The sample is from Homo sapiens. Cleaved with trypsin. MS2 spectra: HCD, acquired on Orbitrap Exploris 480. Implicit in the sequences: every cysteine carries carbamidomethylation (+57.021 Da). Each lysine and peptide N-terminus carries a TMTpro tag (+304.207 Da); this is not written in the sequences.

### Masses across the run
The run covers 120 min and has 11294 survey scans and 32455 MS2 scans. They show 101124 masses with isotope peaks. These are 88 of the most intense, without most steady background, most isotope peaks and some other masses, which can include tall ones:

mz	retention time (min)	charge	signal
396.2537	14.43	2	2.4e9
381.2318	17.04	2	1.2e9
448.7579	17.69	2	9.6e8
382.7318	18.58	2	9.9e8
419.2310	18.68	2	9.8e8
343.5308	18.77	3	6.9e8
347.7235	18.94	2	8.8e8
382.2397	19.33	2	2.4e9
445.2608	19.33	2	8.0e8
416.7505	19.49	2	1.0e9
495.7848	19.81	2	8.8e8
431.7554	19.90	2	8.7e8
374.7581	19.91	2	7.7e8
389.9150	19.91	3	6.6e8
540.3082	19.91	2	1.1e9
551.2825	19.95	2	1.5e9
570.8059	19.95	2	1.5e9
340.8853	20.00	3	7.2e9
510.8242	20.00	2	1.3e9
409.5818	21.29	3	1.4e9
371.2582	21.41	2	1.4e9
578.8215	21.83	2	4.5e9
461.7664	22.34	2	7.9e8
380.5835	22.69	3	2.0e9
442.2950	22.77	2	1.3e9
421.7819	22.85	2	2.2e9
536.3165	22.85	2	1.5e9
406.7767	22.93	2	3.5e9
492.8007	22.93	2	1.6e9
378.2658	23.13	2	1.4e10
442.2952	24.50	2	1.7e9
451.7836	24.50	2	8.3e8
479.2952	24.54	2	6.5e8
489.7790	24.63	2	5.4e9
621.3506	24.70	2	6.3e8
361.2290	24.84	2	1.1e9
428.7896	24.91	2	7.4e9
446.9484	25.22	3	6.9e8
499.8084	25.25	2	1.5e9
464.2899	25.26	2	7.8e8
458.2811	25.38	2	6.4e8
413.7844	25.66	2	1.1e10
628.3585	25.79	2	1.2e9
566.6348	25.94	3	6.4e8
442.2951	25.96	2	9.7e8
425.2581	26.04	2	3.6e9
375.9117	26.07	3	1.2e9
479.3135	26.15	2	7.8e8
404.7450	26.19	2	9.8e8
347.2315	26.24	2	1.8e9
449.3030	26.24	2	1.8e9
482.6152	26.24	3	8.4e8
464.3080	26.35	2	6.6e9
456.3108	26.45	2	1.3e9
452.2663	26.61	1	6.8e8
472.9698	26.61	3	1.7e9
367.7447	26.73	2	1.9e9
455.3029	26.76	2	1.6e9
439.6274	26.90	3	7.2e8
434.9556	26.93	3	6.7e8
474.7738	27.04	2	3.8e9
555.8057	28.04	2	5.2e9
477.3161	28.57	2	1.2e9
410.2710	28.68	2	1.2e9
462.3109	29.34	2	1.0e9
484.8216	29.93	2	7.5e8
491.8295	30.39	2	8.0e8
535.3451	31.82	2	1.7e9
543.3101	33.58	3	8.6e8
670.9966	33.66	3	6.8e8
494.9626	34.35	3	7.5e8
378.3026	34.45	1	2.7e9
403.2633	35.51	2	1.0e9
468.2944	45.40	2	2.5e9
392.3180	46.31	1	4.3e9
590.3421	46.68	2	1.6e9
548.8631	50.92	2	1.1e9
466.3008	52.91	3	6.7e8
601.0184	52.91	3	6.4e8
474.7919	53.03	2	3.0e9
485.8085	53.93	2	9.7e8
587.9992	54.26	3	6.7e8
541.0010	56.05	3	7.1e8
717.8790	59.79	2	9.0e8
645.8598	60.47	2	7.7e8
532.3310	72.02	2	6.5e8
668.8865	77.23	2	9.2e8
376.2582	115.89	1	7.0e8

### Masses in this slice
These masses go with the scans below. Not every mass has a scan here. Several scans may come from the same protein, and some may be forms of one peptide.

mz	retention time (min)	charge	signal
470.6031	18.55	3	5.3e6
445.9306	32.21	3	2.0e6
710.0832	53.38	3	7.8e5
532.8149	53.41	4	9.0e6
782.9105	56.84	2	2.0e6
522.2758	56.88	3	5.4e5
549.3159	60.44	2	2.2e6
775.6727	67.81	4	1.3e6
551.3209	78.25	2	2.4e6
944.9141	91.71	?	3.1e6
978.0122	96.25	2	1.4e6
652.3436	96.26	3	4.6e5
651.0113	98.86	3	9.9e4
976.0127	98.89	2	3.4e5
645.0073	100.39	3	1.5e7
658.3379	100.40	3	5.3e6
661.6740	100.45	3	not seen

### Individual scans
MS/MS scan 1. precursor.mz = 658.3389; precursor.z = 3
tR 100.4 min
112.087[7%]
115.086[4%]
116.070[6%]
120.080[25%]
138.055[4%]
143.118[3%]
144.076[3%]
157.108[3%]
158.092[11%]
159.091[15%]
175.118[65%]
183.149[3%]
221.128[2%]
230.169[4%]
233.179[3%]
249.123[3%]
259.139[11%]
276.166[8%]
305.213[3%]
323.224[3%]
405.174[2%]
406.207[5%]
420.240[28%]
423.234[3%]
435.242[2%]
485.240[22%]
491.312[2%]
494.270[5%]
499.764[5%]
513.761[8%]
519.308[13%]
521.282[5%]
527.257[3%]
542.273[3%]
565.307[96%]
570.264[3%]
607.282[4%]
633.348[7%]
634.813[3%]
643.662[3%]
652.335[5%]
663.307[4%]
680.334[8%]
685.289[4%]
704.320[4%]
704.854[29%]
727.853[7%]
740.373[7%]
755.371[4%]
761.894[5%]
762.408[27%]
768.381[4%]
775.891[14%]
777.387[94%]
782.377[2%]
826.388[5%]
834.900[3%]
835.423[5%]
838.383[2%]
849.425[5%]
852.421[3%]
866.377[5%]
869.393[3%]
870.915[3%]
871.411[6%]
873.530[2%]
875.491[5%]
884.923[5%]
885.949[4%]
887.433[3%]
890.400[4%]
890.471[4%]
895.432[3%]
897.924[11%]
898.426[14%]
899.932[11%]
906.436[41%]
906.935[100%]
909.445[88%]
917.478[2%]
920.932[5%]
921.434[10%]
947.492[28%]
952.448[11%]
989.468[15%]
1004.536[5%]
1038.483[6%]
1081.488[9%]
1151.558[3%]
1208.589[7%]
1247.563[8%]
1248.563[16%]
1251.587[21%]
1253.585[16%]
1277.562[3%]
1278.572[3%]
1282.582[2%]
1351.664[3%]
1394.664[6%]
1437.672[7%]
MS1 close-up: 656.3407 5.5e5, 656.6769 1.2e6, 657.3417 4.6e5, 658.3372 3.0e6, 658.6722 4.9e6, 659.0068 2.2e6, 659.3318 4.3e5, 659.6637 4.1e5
Matched peaks: y(1) at 175.118, y(2) at 276.166, y(3) at 423.234, y(4) at 494.270, y(5) at 565.307, y(6) at 680.334, y(8) at 890.471, y(9) at 947.492, y(12) 2+ at 634.813, y(13) 2+ at 727.853, y(14) 2+ at 777.387, b(1) at 420.240, b(2) at 519.308, b(4) at 762.408, b(5) at 875.491, y(1)-H2O at 157.108, y(1)-NH3 at 158.092, y(2)-NH3 at 259.139, y(3)-NH3 at 406.207, y(6)-NH3 at 663.307, y(10)-NH3 at 1081.488, y(12)-NH3 at 1251.587, y(13)-NH3 at 1437.672, y(14)-H2O 2+ at 768.381, a(2) at 491.312, precursor-H2O 3+ at 652.335, internal-FT-CO at 221.128, internal-FT at 249.123, internal-DAAF at 405.174, Imm-R-NH3 at 112.087, Imm-F at 120.080, Imm-W at 159.091, whole tag at 305.213
Best match: DVWGIEGPIDAAFTR plus a sodium ion in place of a proton (+21.982 Da), site not determined [90%]
Source protein: Vitronectin (VTN, P04004)

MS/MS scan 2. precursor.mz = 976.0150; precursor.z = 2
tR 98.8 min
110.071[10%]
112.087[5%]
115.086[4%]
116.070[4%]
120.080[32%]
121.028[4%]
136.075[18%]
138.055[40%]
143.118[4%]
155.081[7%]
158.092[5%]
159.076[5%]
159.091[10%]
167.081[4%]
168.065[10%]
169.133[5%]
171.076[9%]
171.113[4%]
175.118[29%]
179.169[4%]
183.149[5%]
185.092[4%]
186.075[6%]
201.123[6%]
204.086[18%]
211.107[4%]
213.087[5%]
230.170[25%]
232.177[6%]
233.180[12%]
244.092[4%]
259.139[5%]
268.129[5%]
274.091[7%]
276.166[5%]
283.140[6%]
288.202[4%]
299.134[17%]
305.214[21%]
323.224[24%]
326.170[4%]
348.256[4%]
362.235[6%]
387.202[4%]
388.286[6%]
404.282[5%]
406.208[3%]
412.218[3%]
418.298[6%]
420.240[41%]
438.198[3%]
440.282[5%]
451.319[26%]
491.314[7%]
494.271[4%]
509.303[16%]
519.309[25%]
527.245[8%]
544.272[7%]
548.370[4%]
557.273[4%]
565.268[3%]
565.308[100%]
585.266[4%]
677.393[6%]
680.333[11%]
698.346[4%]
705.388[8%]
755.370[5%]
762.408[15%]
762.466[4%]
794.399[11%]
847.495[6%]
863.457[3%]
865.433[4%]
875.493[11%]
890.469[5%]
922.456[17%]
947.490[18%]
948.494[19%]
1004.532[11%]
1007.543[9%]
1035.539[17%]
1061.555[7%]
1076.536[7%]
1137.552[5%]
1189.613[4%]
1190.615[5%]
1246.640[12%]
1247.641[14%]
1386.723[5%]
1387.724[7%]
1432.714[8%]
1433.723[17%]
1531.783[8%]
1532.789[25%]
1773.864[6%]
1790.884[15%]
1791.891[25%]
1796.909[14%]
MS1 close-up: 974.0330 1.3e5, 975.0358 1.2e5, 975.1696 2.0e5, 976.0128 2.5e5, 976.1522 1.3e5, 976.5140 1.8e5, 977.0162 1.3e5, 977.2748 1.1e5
Relative to scan 1, the neutral mass is about 21.98 Da lighter. Shared peaks include that scan's b(5), y(1), y(2), y(4), y(5), y(6), y(8) and y(9).
Matched peaks: y(1) at 175.118, y(2) at 276.166, y(4) at 494.271, y(5) at 565.308, y(6) at 680.333, y(8) at 890.469, y(9) at 947.490, y(10) at 1076.536, y(11) at 1189.613, y(12) at 1246.640, y(13) at 1432.714, y(14) at 1531.783, b(1) at 420.240, b(2) at 519.309, b(3) at 705.388, b(4) at 762.408, b(5) at 875.493, b(6) at 1004.532, b(7) at 1061.555, b(10) at 1386.723, y(1)-NH3 at 158.092, y(2)-NH3 at 259.139, y(3)-NH3 at 406.208, a(2) at 491.314, a(3) at 677.393, a(5) at 847.495, internal-PID at 326.170, Imm-R-NH3 at 112.087, Imm-F at 120.080, Imm-W at 159.091, whole tag at 305.214, y(9) isotope at 948.494, y(11) isotope at 1190.615, y(12) isotope at 1247.641, b(10) isotope at 1387.724
Best match: DVWGIEGPIDAAFTR [99%]
Source protein: Vitronectin (VTN, P04004)

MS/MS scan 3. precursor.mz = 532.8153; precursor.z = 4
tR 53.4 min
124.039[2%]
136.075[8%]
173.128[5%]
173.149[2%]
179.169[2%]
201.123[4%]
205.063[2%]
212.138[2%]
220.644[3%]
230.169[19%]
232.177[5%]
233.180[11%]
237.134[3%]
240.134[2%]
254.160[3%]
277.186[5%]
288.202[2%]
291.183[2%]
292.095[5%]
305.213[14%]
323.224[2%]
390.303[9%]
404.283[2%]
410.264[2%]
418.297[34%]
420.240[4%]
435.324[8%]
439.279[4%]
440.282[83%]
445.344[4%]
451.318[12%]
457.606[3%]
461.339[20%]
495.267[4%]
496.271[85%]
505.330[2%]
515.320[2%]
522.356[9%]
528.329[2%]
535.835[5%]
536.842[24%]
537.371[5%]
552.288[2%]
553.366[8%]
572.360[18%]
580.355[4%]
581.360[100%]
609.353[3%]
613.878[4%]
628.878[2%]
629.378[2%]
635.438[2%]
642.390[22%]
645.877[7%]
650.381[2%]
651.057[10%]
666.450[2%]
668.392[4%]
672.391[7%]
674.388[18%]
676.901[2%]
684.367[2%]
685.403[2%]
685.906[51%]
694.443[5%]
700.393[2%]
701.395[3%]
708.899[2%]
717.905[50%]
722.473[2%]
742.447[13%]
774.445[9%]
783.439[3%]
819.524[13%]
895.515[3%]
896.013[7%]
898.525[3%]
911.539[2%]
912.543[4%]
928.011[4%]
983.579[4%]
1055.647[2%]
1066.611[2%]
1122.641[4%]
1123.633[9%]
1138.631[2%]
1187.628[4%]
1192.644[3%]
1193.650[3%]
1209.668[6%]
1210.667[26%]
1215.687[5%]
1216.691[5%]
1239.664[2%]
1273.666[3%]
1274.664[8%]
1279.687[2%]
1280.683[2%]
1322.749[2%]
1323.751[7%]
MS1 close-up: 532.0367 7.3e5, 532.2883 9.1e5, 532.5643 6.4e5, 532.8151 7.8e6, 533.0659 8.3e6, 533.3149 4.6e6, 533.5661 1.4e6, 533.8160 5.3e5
Matched peaks: y(1) at 451.318, y(2) at 522.356, y(3) at 635.438, y(4) at 722.473, y(5) at 819.524, y(5) 2+ at 410.264, y(7) 2+ at 536.842, y(8) 2+ at 572.360, y(9) 2+ at 645.877, y(10) 2+ at 674.388, y(11) 2+ at 717.905, y(12) 2+ at 774.445, b(1) at 418.297, b(2) at 581.360, b(3) at 694.443, y(2)-NH3 at 505.330, y(7)-NH3 at 1055.647, y(7)-NH3 2+ at 528.329, y(9)-CH4SO 2+ at 613.878, y(10)-CH4SO 2+ at 642.390, y(11)-CH4SO 2+ at 685.906, y(11)-H2O 2+ at 708.899, y(12)-CH4SO 2+ at 742.447, a(1) at 390.303, a(2) at 553.366, a(3) at 666.450, internal-SGM(+15.99) at 292.095, Imm-Y at 136.075, whole tag at 305.213
Best match: IYISGM(+15.99)APRPSLAK [99%]
Source protein: Vitronectin (VTN, P04004)

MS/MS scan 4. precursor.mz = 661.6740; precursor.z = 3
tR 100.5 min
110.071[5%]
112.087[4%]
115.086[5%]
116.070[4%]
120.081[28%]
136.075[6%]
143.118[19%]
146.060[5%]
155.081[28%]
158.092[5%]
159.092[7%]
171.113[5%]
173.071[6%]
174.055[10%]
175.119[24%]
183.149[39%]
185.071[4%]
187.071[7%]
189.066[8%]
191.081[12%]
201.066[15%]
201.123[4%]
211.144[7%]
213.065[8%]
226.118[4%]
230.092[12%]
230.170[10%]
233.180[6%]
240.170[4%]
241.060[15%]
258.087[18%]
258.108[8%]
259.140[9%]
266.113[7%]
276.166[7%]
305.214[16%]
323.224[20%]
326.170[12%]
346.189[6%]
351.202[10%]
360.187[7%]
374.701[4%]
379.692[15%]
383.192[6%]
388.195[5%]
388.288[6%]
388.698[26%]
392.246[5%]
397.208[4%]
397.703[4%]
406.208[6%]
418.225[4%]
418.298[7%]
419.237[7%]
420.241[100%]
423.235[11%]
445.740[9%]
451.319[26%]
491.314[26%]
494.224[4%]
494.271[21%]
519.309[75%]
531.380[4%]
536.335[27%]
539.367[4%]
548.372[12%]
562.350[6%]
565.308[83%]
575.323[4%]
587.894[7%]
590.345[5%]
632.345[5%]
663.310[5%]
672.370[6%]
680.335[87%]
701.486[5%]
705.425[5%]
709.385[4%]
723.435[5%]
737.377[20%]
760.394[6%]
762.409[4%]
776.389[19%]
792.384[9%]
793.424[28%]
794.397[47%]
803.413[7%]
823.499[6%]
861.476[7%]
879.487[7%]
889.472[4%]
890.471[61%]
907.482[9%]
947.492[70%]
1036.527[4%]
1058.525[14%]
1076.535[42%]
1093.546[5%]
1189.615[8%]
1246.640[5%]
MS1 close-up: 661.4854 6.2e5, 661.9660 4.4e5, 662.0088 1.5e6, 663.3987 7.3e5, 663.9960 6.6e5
Against scan 2, the neutral mass is about 31.98 Da heavier. Recurring here: that scan's y(4), y(5), y(6), y(8), y(9), y(10), y(11) and y(12). Shifted by that mass: that scan's b(3) to 737.377, b(4) to 794.397, b(5) to 907.482, b(6) to 1036.527, b(7) to 1093.546.
Matched peaks: y(1) at 175.119, y(2) at 276.166, y(3) at 423.235, y(4) at 494.271, y(5) at 565.308, y(6) at 680.335, y(7) at 793.424, y(8) at 890.471, y(8) 2+ at 445.740, y(9) at 947.492, y(10) at 1076.535, y(11) at 1189.615, y(12) at 1246.640, b(1) at 420.241, b(2) at 519.309, b(3) at 737.377, b(4) at 794.397, b(5) at 907.482, b(6) at 1036.527, b(7) at 1093.546, y(1)-NH3 at 158.092, y(2)-NH3 at 259.140, y(3)-NH3 at 406.208, y(6)-NH3 at 663.310, y(7)-NH3 2+ at 388.698, y(10)-H2O at 1058.525, b(4)-H2O at 776.389, b(5)-H2O at 889.472, a(1) at 392.246, a(2) at 491.314, a(3) at 709.385, a(5) at 879.487, internal-GI-CO at 143.118, internal-GP at 155.081, internal-GI at 171.113, internal-PI-CO at 183.149, internal-EG at 187.071, internal-PI at 211.144, internal-DAA at 258.108, internal-PID at 326.170, internal-GPID at 383.192, internal-IEGP at 397.208, Imm-R-NH3 at 112.087, Imm-F at 120.081, Imm-W at 159.092, whole tag at 305.214
Best match: DVW(+31.99)GIEGPIDAAFTR [90%]
Source protein: Vitronectin (VTN, P04004)

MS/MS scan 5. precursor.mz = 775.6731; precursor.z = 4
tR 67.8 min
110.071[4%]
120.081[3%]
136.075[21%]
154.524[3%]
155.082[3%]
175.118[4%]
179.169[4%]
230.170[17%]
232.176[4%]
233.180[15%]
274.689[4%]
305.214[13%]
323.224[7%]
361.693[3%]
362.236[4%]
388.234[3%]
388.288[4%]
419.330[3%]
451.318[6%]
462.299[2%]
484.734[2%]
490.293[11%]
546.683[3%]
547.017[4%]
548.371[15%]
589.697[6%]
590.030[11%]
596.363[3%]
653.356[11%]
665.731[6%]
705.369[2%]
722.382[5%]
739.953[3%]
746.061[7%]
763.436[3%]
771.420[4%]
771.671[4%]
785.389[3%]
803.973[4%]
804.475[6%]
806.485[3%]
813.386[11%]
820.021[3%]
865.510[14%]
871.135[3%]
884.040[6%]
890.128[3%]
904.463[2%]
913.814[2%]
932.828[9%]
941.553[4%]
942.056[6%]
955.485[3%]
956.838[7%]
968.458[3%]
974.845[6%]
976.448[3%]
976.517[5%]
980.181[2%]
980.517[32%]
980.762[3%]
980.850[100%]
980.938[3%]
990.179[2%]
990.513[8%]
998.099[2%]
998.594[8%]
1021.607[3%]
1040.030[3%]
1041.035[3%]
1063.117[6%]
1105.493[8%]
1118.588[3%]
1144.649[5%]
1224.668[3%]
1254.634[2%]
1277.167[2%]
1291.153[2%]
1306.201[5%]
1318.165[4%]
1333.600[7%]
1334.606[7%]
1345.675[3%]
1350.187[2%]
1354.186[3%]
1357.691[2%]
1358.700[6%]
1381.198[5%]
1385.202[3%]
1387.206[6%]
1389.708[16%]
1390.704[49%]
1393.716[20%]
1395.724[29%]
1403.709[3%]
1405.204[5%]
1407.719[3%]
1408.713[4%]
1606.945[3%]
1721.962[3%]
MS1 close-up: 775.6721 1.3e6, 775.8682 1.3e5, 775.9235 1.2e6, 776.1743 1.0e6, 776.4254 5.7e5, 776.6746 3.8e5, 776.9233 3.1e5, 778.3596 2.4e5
Matched peaks: y(1) at 451.318, y(2) at 548.371, y(2) 2+ at 274.689, y(5) at 865.510, y(6) at 1021.607, y(8) 2+ at 596.363, y(10) 2+ at 884.040, y(10) 3+ at 589.697, y(11) 2+ at 941.553, y(12) 2+ at 998.099, y(12) 3+ at 665.731, b(1) at 362.236, b(2) at 490.293, b(3) at 653.356, b(4) at 813.386, b(5) at 976.448, b(6) at 1105.493, b(8) at 1333.600, b(12) 2+ at 1040.030, a(2) at 462.299, a(4) at 785.389, precursor-NH3 4+ at 771.420, internal-LDE(+14.02)K at 804.475, Imm-Y at 136.075, whole tag at 305.214, y(10) 3+ isotope at 590.030, precursor-NH3 4+ isotope at 771.671, y(11) 2+ isotope at 942.056, b(8) isotope at 1334.606
Best match: GQYCYELDE(+14.02)KAVRPGYPK [90%]
Source protein: Vitronectin (VTN, P04004)

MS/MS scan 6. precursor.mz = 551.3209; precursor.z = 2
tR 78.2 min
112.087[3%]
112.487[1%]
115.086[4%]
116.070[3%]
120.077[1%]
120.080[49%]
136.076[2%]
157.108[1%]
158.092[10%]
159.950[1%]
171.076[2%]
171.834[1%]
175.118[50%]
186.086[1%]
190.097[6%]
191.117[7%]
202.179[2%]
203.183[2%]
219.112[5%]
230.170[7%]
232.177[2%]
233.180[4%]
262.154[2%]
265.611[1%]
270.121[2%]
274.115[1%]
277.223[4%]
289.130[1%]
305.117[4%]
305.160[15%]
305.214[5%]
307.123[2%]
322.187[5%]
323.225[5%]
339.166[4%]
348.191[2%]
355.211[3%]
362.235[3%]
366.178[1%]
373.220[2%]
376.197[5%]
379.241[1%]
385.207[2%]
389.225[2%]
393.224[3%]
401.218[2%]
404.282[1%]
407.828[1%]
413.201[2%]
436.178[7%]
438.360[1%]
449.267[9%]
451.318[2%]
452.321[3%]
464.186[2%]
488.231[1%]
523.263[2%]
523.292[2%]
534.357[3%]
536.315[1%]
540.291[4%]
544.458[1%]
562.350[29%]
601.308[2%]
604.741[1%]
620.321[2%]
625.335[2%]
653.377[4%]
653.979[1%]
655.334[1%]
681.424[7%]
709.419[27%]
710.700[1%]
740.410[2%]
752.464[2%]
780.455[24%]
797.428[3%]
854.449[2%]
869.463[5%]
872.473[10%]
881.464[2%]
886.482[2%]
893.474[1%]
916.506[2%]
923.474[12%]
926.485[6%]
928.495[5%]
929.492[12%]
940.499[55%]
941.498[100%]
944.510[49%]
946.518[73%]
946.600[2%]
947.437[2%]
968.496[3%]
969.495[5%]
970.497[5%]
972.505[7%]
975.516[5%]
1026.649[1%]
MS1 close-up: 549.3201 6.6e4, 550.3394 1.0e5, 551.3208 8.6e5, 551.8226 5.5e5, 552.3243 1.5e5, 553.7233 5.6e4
Matched peaks: y(1) at 175.118, y(2) at 322.187, y(3) at 393.224, y(4) at 540.291, y(5) at 653.377, y(6) at 740.410, b(1) at 362.235, b(2) at 449.267, b(3) at 562.350, b(4) at 709.419, b(5) at 780.455, y(1)-H2O at 157.108, y(1)-NH3 at 158.092, y(2)-NH3 at 305.160, y(3)-NH3 at 376.197, y(4)-NH3 at 523.263, a(3) at 534.357, a(4) at 681.424, a(5) at 752.464, internal-SLF at 348.191, internal-FAF at 366.178, Imm-R-NH3 at 112.087, Imm-F at 120.080, whole tag at 305.214
Best match: GSLFAFR [99%]
Source protein: Vitronectin (VTN, P04004)

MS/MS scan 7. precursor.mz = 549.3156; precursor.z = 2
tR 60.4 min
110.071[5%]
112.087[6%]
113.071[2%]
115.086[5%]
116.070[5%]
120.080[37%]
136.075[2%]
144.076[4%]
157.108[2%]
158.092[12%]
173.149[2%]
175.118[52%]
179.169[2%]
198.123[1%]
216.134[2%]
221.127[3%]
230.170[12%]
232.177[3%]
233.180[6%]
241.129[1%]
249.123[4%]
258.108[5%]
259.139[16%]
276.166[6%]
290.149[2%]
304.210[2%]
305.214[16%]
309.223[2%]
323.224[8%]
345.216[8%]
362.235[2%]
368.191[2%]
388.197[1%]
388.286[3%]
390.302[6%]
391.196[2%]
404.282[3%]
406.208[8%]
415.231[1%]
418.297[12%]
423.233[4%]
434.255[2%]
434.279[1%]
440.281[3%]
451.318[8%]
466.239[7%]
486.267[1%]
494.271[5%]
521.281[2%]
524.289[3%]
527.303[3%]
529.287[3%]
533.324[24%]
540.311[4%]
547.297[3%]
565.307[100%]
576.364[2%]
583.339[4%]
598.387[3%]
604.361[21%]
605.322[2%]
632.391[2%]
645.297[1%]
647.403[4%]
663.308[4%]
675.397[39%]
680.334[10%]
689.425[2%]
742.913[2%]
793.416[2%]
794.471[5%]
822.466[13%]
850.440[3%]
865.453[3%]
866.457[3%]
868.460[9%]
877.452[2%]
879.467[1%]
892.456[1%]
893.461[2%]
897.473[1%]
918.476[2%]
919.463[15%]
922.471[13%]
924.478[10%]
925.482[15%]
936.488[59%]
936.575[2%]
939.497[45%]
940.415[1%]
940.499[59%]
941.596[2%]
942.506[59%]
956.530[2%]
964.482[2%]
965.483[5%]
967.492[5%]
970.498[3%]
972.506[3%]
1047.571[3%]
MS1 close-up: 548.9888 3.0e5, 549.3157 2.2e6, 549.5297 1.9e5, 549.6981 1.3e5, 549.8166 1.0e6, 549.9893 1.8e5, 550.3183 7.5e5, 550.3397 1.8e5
Relative to scan 2, this peptide measures about 853.40 Da lighter. Recurring here: scan 2's y(1), y(2), y(4), y(5) and y(6). Moved by the same mass: scan 2's b(10) to 533.324 (b(2) here).
Matched peaks: y(1) at 175.118, y(2) at 276.166, y(3) at 423.233, y(4) at 494.271, y(5) at 565.307, y(6) at 680.334, b(1) at 418.297, b(2) at 533.324, b(3) at 604.361, b(4) at 675.397, b(5) at 822.466, y(1)-H2O at 157.108, y(1)-NH3 at 158.092, y(2)-NH3 at 259.139, y(3)-NH3 at 406.208, y(5)-H2O at 547.297, y(6)-NH3 at 663.308, a(1) at 390.302, a(3) at 576.364, a(4) at 647.403, a(5) at 794.471, precursor-H2O 2+ at 540.311, internal-FT-CO at 221.127, internal-FT at 249.123, internal-DAA at 258.108, internal-AAF at 290.149, internal-AAFT at 391.196, Imm-R-NH3 at 112.087, Imm-F at 120.080, whole tag at 305.214
Best match: IDAAFTR [99%]
Source protein: Vitronectin (VTN, P04004)

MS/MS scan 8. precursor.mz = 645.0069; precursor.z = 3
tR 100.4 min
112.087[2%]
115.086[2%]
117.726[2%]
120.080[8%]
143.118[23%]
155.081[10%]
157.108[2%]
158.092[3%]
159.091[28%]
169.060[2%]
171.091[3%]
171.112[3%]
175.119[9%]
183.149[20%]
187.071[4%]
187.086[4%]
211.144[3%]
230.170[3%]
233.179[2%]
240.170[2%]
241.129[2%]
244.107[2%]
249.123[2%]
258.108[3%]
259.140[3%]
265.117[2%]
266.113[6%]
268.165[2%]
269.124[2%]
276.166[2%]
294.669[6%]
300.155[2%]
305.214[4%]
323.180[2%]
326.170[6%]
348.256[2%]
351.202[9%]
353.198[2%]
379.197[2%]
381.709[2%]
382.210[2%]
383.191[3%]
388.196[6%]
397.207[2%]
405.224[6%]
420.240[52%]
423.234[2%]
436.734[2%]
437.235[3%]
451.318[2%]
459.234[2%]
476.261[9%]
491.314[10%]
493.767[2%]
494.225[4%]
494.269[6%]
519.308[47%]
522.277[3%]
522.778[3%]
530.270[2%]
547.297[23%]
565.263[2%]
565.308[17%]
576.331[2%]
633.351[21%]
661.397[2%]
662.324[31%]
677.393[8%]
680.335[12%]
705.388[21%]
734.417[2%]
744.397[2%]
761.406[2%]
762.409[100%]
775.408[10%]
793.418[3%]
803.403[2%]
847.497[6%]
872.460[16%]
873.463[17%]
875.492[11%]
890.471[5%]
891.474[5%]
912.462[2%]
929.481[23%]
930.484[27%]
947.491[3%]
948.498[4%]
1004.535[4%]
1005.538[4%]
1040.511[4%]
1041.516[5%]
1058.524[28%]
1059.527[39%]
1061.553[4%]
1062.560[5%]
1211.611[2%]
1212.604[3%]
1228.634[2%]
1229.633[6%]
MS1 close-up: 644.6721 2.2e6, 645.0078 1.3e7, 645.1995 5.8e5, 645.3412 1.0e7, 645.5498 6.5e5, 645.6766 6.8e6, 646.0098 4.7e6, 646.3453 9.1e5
Matched peaks: nothing assigned
Best match: none found

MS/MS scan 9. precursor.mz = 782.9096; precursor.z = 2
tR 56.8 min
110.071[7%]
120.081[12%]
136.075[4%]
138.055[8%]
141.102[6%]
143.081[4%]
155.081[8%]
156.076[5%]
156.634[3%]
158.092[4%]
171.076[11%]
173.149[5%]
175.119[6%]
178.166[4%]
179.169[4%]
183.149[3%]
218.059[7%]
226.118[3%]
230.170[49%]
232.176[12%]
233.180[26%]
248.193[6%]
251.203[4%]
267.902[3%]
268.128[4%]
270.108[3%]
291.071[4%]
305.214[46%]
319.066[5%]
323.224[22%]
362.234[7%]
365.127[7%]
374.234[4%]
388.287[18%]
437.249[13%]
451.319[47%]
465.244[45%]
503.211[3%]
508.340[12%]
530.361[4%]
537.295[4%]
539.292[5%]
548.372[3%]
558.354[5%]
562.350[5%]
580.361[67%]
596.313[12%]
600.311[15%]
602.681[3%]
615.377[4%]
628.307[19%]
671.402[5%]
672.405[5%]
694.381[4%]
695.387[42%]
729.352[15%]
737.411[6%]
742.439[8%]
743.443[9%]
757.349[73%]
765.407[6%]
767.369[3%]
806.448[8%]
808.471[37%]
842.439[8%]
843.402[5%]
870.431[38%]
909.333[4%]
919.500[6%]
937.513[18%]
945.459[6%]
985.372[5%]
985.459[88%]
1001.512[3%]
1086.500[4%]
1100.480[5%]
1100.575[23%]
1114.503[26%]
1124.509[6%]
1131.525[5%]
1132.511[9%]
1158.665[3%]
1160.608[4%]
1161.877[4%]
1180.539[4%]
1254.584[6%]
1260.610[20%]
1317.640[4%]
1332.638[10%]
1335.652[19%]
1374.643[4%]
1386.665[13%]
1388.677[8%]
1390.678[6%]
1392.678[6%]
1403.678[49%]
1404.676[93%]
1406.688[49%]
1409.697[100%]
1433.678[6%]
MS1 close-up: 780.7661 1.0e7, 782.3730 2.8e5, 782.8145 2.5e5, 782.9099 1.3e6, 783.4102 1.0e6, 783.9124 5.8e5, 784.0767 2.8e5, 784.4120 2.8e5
Matched peaks: y(1) at 451.319, y(2) at 580.361, y(3) at 695.387, y(4) at 808.471, y(5) at 937.513, y(6) at 1100.575, b(1) at 465.244, b(2) at 628.307, b(3) at 757.349, b(4) at 870.431, b(5) at 985.459, b(6) at 1114.503, y(2)-H2O at 562.350, y(5)-H2O at 919.500, a(1) at 437.249, a(2) at 600.311, a(3) at 729.352, a(4) at 842.439, a(6) at 1086.500, Imm-Y at 136.075, whole tag at 305.214
Best match: CYELDEK [99%]
Source protein: Vitronectin (VTN, P04004)

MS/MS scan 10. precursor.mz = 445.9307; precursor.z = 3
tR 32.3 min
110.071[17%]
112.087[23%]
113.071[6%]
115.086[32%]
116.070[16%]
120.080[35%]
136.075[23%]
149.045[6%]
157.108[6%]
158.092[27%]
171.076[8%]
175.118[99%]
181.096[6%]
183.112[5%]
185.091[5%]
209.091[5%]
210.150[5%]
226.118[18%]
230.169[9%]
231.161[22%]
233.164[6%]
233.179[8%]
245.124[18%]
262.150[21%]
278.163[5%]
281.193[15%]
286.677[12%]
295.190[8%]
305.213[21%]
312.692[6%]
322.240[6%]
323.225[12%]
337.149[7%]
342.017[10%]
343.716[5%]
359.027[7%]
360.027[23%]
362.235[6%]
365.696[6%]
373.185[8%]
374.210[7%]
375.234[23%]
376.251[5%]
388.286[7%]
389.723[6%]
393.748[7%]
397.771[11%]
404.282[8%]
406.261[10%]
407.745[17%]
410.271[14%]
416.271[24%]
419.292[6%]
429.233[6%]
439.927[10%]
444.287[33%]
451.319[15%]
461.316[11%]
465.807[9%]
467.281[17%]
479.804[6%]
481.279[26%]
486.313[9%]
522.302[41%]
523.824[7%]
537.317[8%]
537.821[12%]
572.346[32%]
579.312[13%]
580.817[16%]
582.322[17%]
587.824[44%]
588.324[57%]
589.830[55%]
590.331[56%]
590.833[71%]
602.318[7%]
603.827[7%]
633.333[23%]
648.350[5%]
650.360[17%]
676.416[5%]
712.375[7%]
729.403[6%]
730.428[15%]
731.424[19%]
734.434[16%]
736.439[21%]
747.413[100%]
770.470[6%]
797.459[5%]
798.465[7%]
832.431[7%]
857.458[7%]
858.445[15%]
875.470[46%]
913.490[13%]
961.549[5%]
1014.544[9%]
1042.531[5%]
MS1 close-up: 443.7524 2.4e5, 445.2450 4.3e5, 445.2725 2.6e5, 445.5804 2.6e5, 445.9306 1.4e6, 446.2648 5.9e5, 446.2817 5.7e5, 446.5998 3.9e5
Matched peaks: y(1) at 175.118, y(2) at 262.150, y(3) at 375.234, y(4) at 522.302, y(5) at 650.360, y(6) at 747.413, y(6) 2+ at 374.210, y(7) at 875.470, b(1) at 461.316, b(1) 2+ at 231.161, b(2) 2+ at 295.190, b(3) 2+ at 343.716, b(4) 2+ at 407.745, b(5) at 961.549, b(5) 2+ at 481.279, b(6) 2+ at 537.821, y(1)-H2O at 157.108, y(1)-NH3 at 158.092, y(2)-NH3 at 245.124, y(5)-NH3 at 633.333, y(6)-H2O at 729.403, y(6)-NH3 2+ at 365.696, y(7)-H2O at 857.458, y(7)-NH3 at 858.445, y(7)-H2O 2+ at 429.233, b(2)-NH3 at 572.346, b(2)-NH3 2+ at 286.677, b(4)-NH3 at 797.459, precursor-H2O 3+ at 439.927, internal-PQF at 373.185, Imm-R-NH3 at 112.087, Imm-F at 120.080, whole tag at 305.213
Best match: RQPQFISR [99%]
Source protein: Vitronectin (VTN, P04004)

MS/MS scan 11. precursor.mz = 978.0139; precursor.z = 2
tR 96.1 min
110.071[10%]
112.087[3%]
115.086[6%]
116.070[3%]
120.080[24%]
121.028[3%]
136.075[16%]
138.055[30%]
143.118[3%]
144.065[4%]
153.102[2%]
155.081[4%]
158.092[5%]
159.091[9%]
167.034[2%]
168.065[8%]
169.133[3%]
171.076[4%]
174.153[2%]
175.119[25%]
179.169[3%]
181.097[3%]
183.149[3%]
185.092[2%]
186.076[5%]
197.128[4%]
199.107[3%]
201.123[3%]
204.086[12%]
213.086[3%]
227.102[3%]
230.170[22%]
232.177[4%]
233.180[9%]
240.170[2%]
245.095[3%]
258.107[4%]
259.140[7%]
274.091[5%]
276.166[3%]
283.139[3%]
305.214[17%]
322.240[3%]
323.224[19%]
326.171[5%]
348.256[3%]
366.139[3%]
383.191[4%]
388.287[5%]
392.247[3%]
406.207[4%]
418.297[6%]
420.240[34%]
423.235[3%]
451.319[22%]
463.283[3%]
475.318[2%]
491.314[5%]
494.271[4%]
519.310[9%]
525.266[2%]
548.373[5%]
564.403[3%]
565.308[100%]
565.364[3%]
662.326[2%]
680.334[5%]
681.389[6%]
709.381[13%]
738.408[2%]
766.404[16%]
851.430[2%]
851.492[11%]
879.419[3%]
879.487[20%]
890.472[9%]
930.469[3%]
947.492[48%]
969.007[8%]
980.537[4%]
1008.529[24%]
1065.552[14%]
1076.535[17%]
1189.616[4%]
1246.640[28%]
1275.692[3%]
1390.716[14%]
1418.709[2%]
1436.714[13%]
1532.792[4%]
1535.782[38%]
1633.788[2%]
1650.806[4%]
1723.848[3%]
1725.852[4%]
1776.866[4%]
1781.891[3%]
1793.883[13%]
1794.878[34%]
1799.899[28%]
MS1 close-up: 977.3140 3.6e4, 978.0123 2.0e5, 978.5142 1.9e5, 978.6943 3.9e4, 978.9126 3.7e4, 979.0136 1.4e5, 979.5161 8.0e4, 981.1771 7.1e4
Compared with scan 2, the neutral mass is about 4.00 Da heavier. The peaks in common include that scan's y(4), y(5), y(6), y(8), y(9), y(10), y(11) and y(12). Shifted by that mass: that scan's b(3) to 709.381, b(4) to 766.404, b(5) to 879.487, b(6) to 1008.529, b(7) to 1065.552.
Matched peaks: y(1) at 175.119, y(2) at 276.166, y(3) at 423.235, y(4) at 494.271, y(5) at 565.308, y(6) at 680.334, y(8) at 890.472, y(9) at 947.492, y(10) at 1076.535, y(11) at 1189.616, y(12) at 1246.640, y(13) at 1436.714, y(14) at 1535.782, b(1) at 420.240, b(2) at 519.310, b(3) at 709.381, b(4) at 766.404, b(5) at 879.487, b(6) at 1008.529, b(7) at 1065.552, b(9) at 1275.692, b(10) at 1390.716, b(12) at 1532.792, y(1)-NH3 at 158.092, y(2)-NH3 at 259.140, y(3)-NH3 at 406.207, y(6)-H2O at 662.326, y(9)-NH3 at 930.469, y(13)-H2O at 1418.709, a(1) at 392.247, a(2) at 491.314, a(3) at 681.389, a(4) at 738.408, a(5) at 851.492, a(6) at 980.537, precursor-H2O 2+ at 969.007, internal-GP at 155.081, internal-DAA at 258.107, internal-PID at 326.171, internal-GPID at 383.191, Imm-R-NH3 at 112.087, Imm-F at 120.080, Imm-W at 159.091, whole tag at 305.214
Best match: DVW(+3.99)GIEGPIDAAFTR [90%]
Source protein: Vitronectin (VTN, P04004)

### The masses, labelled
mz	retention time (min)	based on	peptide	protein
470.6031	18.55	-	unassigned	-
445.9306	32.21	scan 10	RQPQFISR	VTN
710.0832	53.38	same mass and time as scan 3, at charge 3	IYISGM(+15.99)APRPSLAK	VTN
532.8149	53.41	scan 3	IYISGM(+15.99)APRPSLAK	VTN
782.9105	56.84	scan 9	CYELDEK	VTN
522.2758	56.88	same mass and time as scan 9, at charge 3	CYELDEK	VTN
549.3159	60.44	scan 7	IDAAFTR	VTN
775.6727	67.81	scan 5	GQYCYELDE(+14.02)KAVRPGYPK	VTN
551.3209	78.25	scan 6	GSLFAFR	VTN
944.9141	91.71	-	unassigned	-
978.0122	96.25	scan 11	DVW(+3.99)GIEGPIDAAFTR	VTN
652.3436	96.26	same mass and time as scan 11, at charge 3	DVW(+3.99)GIEGPIDAAFTR	VTN
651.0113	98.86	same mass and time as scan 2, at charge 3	DVWGIEGPIDAAFTR	VTN
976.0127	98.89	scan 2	DVWGIEGPIDAAFTR	VTN
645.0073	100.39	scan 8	unassigned	-
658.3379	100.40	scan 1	DVWGIEGPIDAAFTR with a sodium ion in place of a proton (+21.982 Da) (unlocalised)	VTN
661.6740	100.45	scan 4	DVW(+31.99)GIEGPIDAAFTR	VTN

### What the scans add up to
- Scans 1, 2, 3, 4, 5, 6, 7, 9, 10 and 11: 7 peptides of Vitronectin (VTN, P04004). These scans cover residues 170-194, 198-212, 330-337 and 354-367 of its 478 residues.